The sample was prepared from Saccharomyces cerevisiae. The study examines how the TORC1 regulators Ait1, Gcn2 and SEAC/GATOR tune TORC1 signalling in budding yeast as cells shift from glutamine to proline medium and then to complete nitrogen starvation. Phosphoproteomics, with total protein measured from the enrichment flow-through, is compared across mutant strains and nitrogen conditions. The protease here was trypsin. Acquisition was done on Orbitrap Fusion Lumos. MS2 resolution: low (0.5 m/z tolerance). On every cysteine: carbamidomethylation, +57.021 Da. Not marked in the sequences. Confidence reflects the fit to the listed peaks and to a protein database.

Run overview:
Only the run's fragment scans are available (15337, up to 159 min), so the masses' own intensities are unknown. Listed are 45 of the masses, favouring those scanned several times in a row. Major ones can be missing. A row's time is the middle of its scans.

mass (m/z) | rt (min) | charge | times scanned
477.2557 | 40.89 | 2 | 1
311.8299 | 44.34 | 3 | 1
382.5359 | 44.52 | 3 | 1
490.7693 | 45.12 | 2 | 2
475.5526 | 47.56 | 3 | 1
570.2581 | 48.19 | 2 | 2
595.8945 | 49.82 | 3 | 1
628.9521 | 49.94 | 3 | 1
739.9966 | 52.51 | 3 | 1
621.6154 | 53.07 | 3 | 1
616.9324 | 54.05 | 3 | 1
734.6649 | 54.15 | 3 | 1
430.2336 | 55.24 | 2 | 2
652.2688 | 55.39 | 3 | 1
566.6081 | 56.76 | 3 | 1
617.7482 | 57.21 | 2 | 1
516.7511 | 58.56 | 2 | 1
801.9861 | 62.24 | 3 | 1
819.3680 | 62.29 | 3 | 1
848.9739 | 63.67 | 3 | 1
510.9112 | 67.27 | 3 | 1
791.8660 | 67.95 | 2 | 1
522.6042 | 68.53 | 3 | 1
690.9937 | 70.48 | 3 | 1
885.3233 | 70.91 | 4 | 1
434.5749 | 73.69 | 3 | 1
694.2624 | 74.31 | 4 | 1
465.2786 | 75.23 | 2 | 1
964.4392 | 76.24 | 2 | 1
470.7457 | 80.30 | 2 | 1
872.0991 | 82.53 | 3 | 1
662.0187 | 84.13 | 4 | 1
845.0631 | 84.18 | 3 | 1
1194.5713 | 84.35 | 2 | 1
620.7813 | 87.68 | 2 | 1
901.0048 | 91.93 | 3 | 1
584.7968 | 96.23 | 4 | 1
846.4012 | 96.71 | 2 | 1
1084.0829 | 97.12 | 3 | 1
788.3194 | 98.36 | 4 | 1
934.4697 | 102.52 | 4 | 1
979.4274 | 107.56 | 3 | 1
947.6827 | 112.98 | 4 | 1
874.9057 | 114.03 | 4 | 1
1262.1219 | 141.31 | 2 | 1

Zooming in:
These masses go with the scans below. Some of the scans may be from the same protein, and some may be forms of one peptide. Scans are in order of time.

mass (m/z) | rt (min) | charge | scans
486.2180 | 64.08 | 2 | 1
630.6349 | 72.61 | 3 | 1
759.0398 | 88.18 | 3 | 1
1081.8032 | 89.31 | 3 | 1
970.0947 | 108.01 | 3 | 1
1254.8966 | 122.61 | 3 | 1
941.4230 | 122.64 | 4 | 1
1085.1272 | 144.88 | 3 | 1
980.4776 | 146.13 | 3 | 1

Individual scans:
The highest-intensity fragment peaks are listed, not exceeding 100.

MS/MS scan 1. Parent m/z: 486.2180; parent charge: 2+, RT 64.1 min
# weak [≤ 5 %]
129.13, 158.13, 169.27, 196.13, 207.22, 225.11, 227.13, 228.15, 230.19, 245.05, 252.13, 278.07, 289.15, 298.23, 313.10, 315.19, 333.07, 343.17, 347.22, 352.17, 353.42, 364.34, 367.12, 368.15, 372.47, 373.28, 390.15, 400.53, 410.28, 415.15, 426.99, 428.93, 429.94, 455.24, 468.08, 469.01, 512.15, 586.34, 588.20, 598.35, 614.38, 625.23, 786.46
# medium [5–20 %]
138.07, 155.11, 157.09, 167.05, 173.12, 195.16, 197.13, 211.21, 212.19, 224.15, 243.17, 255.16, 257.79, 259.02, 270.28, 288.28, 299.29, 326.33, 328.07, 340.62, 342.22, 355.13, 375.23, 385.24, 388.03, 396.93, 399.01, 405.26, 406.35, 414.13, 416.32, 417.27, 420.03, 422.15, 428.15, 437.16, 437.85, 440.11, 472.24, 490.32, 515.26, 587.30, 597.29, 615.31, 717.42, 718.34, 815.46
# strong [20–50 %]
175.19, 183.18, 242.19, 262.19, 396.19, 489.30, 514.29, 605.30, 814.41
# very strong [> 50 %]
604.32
Best match: SS[+79.9663]IDNISR (50%); alternatively S[+79.9663]SIDNISR (50%)
Protein: Sphingoid long chain base kinase 5 (LCB5, Q06147)
Explained peaks, taking the likeliest candidate:
- 175.19: y1
- 262.19: y2
- 375.23: y3
- 489.30: y4
- 604.32: y5
- 717.42: y6
- 255.16: b2
- 597.29: b5
- 472.24: y4-NH3
- 586.34: y5-H2O
- 587.30: y5-NH3
- 786.46: y7-H3PO4
- 270.28: b3-H3PO4
- 385.24: b4-H3PO4
- 227.13: a2
- 157.09: b2-H3PO4 or y1-H2O
- 437.16: parent-H3PO4^2
- 490.32: y4+i
- 588.20: y5-NH3+i
- 598.35: b5+i
- 605.30: y5+i

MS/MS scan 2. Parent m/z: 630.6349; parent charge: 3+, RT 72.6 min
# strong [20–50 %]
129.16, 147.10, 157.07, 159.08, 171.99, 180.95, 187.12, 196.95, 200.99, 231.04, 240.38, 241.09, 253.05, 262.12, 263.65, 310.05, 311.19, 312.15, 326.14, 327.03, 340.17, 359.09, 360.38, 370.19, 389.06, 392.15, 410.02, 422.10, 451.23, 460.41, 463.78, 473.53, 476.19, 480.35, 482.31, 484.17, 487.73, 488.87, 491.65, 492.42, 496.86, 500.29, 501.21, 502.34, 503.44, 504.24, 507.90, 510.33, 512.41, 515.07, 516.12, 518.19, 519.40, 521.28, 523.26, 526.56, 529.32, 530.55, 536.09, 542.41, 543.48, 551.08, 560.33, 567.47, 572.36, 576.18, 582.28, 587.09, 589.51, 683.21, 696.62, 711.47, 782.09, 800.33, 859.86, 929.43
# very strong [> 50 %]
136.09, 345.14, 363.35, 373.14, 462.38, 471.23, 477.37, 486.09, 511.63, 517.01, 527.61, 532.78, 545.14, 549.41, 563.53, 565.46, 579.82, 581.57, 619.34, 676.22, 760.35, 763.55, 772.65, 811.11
Best match: GNS[+79.9663]LSRGSNSSSSLLTSR (45%); alternatively GNSLS[+79.9663]RGSNSSSSLLTSR (15%); alternatively GNSLSRGS[+79.9663]NSSSSLLTSR (10%); alternatively GNSLSRGSNS[+79.9663]SSSLLTSR (5%)
Protein: Sphingoid long chain base kinase 5 (LCB5, Q06147), if the peptide is right
Explained peaks, taking the likeliest candidate:
- 262.12: y2
- 363.35: y3
- 476.19: y4
- 589.51: y5
- 763.55: y7
- 526.56: y10^2
- 477.37: b9^2

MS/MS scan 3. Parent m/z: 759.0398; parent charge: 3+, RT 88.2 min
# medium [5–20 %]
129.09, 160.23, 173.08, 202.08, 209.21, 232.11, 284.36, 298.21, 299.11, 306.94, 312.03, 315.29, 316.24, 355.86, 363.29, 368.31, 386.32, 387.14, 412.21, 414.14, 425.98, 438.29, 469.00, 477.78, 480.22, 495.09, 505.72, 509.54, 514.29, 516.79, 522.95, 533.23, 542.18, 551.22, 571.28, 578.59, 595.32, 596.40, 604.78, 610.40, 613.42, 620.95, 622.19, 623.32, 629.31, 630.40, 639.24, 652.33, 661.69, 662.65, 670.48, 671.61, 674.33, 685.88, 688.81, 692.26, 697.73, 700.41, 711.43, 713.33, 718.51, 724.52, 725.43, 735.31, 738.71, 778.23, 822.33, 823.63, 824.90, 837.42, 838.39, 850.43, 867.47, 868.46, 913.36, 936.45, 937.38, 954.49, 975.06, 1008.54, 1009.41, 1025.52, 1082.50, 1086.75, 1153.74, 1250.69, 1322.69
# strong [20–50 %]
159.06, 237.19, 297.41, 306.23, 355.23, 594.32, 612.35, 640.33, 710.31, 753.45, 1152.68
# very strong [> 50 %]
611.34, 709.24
Best match: HVTSNTLNSAGGNSLLPQAT[+79.9663]GR (99%)
Protein: Proline-rich protein LAS17 (LAS17, Q12446)
Explained peaks:
- 232.11: y2
- 709.24: y6
- 355.23: y6^2
- 822.33: y7
- 1250.69: y12
- 237.19: b2
- 640.33: b6
- 753.45: b7
- 867.47: b8
- 954.49: b9
- 477.78: b9^2
- 1025.52: b10
- 1082.50: b11
- 315.29: y3-H3PO4
- 386.32: y4-H3PO4
- 514.29: y5-H3PO4
- 594.32: y5-H2O
- 611.34: y6-H3PO4
- 306.23: y6-H3PO4^2
- 724.52: y7-H3PO4
- 1152.68: y12-H3PO4
- 652.33: y13-H2O^2
- 850.43: b8-NH3
- 936.45: b9-H2O
- 1008.54: b10-NH3
- 1322.69: b14-H2O
- 718.51: b15-H2O^2
- 823.63: b17-H2O^2
- 209.21: a2
- 725.43: a7
- 595.32: y5-H2O+i
- 937.38: b9-H2O+i
- 1153.74: y12-H3PO4+i

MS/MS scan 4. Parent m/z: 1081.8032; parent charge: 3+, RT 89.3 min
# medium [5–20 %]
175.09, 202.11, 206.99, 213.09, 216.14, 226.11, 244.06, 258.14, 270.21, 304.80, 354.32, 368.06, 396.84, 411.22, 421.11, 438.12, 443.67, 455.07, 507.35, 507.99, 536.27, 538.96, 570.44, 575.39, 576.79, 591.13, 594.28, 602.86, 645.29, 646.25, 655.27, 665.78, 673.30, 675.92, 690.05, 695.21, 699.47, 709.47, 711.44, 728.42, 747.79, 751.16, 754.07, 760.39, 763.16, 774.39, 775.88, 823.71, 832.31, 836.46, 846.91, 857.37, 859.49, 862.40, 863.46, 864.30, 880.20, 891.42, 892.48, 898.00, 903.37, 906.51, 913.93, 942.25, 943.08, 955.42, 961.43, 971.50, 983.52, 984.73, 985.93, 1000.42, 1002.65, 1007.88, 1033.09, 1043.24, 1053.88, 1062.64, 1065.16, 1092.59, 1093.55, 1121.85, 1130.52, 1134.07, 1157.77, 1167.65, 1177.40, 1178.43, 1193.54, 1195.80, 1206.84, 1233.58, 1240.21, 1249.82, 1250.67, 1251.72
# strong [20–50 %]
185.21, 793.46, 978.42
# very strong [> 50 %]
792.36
Best match: unassigned

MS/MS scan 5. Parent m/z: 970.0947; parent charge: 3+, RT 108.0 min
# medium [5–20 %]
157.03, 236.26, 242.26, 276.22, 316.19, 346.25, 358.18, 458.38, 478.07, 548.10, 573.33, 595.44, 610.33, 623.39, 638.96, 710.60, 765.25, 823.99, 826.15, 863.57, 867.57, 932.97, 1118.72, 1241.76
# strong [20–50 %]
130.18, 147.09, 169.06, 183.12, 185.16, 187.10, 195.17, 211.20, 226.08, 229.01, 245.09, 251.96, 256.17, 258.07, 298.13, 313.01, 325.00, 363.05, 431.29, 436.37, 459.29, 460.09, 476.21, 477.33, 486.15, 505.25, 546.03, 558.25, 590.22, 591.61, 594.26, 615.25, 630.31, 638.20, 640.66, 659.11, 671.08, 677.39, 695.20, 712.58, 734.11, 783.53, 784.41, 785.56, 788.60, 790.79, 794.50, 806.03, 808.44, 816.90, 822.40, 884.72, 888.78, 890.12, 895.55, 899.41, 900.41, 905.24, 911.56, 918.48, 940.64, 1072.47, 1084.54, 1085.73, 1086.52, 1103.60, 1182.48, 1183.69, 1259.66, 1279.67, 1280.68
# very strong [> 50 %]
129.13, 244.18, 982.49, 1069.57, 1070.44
Best match: EPLHYYDANSS[+79.9663]PSSPLSSSMSNISEK picked at isotope +1 (50%); alternatively EPLHYYDANSSPSS[+79.9663]PLSSSMSNISEK picked at isotope +1 (20%); alternatively EPLHYYDANS[+79.9663]SPSSPLSSSMSNISEK picked at isotope +1 (20%); alternatively EPLHYYDANSSPS[+79.9663]SPLSSSMSNISEK picked at isotope +1 (5%)
Protein: Sphingoid long chain base kinase 5 (LCB5, Q06147)
Explained peaks, taking the likeliest candidate:
- 147.09: y1
- 276.22: y2
- 363.05: y3
- 476.21: y4
- 590.22: y5
- 677.39: y6
- 808.44: y7
- 895.55: y8
- 982.49: y9
- 1069.57: y10
- 1182.48: y11
- 1279.67: y12
- 477.33: b4
- 918.48: b7
- 1103.60: b9
- 863.57: b15^2
- 129.13: y1-H2O
- 346.25: y3-NH3
- 573.33: y5-NH3
- 900.41: b7-H2O
- 1259.66: b11-H3PO4
- 630.31: b11-H3PO4^2
- 459.29: b4-H2O or y4-NH3
- 1070.44: y10+i
- 1280.68: y12+i

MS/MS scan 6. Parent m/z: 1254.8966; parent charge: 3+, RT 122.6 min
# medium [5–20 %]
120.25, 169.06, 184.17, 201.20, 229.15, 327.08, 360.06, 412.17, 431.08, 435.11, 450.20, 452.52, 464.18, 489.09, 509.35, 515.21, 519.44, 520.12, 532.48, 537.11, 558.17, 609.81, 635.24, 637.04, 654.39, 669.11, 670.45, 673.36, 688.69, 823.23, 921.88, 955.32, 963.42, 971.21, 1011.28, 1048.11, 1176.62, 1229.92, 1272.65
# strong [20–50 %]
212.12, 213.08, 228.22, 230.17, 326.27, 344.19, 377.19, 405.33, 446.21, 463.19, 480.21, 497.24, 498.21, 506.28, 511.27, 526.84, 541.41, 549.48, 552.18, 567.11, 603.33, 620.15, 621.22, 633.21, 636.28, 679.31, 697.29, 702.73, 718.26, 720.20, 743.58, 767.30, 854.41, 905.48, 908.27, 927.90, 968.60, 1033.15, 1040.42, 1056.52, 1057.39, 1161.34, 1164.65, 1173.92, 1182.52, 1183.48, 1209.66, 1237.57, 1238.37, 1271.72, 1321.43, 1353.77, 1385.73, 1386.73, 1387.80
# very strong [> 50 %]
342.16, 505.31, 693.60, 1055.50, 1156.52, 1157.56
Best match: GNNNNSIDDINTQPDEFNDFLNDTSNSFDTTRK (90%)
Protein: ADP-ribosylation factor GTPase-activating protein GLO3 (GLO3, P38682)
Explained peaks:
- 505.31: y4
- 620.15: y5
- 767.30: y6
- 854.41: y7
- 968.60: y8
- 1055.50: y9
- 1156.52: y10
- 1271.72: y11
- 1385.73: y12
- 693.60: y12^2
- 1182.52: y20^2
- 1353.77: y23^2
- 497.24: b5-NH3
- 697.29: b7-NH3
- 1040.42: b10-NH3
- 120.25: imm. F
- 506.28: y4+i
- 621.22: y5+i
- 1056.52: y9+i
- 1157.56: y10+i
- 1386.73: y12+i

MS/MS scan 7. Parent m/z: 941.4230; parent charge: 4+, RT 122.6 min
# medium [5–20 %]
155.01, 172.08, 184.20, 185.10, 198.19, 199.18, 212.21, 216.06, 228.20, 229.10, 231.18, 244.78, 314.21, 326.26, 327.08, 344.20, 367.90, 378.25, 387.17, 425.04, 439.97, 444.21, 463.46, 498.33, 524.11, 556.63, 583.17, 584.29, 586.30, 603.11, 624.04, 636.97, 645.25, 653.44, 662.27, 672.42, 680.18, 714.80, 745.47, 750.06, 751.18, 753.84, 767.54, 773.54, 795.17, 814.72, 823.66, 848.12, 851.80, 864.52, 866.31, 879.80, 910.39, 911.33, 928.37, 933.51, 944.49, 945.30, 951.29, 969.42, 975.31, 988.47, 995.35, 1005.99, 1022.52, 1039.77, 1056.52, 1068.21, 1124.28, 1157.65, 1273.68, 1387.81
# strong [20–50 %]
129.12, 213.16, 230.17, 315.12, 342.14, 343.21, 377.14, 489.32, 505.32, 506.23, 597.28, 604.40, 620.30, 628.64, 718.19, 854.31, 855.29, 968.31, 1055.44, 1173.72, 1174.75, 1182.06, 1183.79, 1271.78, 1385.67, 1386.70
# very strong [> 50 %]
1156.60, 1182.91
Same neutral mass as scan 6, at another charge and at about the same time. Recurring here: scan 6's y6, y7, y8, y9, y10, y11, y12 and y20^2.
Best match: GNNNNSIDDINTQPDEFNDFLNDTSNSFDTTRK (99%)
Protein: ADP-ribosylation factor GTPase-activating protein GLO3 (GLO3, P38682)
Explained peaks:
- 505.32: y4
- 620.30: y5
- 767.54: y6
- 854.31: y7
- 968.31: y8
- 1055.44: y9
- 1156.60: y10
- 1271.78: y11
- 1385.67: y12
- 1182.06: y20^2
- 172.08: b2
- 944.49: b9
- 129.12: y1-H2O
- 155.01: b2-NH3
- 583.17: b6-H2O
- 969.42: y8+i
- 1056.52: y9+i
- 1157.65: y10+i
- 1386.70: y12+i

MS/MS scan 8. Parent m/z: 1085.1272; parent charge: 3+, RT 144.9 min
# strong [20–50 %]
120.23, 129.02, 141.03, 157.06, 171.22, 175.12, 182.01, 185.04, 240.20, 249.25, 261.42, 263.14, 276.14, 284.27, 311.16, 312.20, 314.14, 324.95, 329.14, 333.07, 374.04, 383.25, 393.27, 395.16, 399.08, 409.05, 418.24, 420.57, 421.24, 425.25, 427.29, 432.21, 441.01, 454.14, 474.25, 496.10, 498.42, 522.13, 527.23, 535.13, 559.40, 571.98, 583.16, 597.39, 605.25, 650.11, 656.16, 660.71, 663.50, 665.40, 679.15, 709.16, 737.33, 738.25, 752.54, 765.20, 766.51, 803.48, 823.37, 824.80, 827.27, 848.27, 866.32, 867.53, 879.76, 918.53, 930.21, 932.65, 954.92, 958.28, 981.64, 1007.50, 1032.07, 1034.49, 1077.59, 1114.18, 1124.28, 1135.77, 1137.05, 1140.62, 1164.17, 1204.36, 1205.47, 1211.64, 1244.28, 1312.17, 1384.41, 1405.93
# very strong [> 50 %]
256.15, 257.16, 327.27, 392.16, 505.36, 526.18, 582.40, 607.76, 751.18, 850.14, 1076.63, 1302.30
Best match: DM[+15.9949]ELYPSELVLNGQDSSDS[+79.9663]PLDTDSDASR picked at isotope +1 (50%); alternatively DM[+15.9949]ELYPSELVLNGQDSS[+79.9663]DSPLDTDSDASR picked at isotope +1 (20%); alternatively DM[+15.9949]ELYPSELVLNGQDS[+79.9663]SDSPLDTDSDASR picked at isotope +1 (15%); alternatively DM[+15.9949]ELYPSELVLN[+0.9840]GQDS[+79.9663]SDSPLDTDSDASR (5%)
Protein: ADP-ribosylation factor GTPase-activating protein GLO3 (GLO3, P38682)
Explained peaks, taking the likeliest candidate:
- 175.12: y1
- 333.07: y3
- 535.13: y5
- 650.11: y6
- 751.18: y7
- 866.32: y8
- 1076.63: y10
- 824.80: y15^2
- 263.14: b2
- 392.16: b3
- 505.36: b4
- 765.20: b6
- 383.25: b6^2
- 597.39: b10^2
- 803.48: b14^2
- 1302.30: b23^2
- 157.06: y1-H2O
- 848.27: y8-H2O
- 374.04: b3-H2O
- 737.33: a6
- 981.64: y19-H3PO4^2 or b8
- 1244.28: y24-H3PO4^2 or y23^2
- 393.27: b3+i
- 1077.59: y10+i

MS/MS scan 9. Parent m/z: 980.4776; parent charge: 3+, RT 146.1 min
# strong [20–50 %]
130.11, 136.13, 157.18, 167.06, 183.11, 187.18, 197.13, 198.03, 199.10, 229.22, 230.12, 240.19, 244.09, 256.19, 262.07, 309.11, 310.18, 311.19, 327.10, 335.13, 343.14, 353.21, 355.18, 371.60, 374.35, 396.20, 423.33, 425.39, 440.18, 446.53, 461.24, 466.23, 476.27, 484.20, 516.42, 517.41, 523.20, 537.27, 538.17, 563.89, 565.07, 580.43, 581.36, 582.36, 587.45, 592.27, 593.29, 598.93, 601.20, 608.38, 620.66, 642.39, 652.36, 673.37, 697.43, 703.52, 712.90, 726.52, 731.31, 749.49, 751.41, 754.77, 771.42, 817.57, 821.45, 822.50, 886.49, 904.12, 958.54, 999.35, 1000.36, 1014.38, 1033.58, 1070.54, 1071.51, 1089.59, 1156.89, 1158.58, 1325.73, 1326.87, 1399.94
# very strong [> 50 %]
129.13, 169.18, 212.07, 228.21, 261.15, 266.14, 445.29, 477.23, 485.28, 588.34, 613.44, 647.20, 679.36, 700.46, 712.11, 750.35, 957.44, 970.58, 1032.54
Best match: GESASPPAAAGNGGT[+79.9663]PGGPPASLADALAAALNK picked at isotope +1 (90%)
Protein: Proline-rich protein LAS17 (LAS17, Q12446)
Explained peaks:
- 261.15: y2
- 374.35: y3
- 445.29: y4
- 516.42: y5
- 587.45: y6
- 700.46: y7
- 771.42: y8
- 886.49: y9
- 957.44: y10
- 1070.54: y11
- 1325.73: y14
- 817.57: y18^2
- 187.18: b2
- 697.43: b8
- 958.54: y10+i
- 1326.87: y14+i

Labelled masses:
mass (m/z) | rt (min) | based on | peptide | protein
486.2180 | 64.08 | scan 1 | SS[+79.9663]IDNISR (site uncertain) | LCB5
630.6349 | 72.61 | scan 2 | GNS[+79.9663]LSRGSNSSSSLLTSR (only a guess) | LCB5, if the peptide is right
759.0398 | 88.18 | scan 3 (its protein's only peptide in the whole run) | HVTSNTLNSAGGNSLLPQAT[+79.9663]GR | LAS17 (rests on one peptide)
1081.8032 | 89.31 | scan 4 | unassigned | -
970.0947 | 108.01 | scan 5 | EPLHYYDANSS[+79.9663]PSSPLSSSMSNISEK picked at isotope +1 (site uncertain) | LCB5
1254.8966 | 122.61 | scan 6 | GNNNNSIDDINTQPDEFNDFLNDTSNSFDTTRK | GLO3
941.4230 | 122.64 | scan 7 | GNNNNSIDDINTQPDEFNDFLNDTSNSFDTTRK | GLO3
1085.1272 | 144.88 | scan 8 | DM[+15.9949]ELYPSELVLNGQDSSDS[+79.9663]PLDTDSDASR picked at isotope +1 (modification uncertain) | GLO3
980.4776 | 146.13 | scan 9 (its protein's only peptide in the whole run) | GESASPPAAAGNGGT[+79.9663]PGGPPASLADALAAALNK picked at isotope +1 | LAS17 (rests on one peptide)

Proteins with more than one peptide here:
- Scans 1 and 5: 2 peptides of Sphingoid long chain base kinase 5 (LCB5, Q06147). These scans cover residues 54-61 and 151-176 of its 687 residues. Scan 2 may belong here too.
- Scans 3 and 9: 2 peptides of Proline-rich protein LAS17 (LAS17, Q12446). These scans cover residues 361-382 and 584-616 of its 633 residues.
- Scans 6, 7 and 8: 2 peptides of ADP-ribosylation factor GTPase-activating protein GLO3 (GLO3, P38682). These scans cover residues 135-163 and 301-333 of its 493 residues.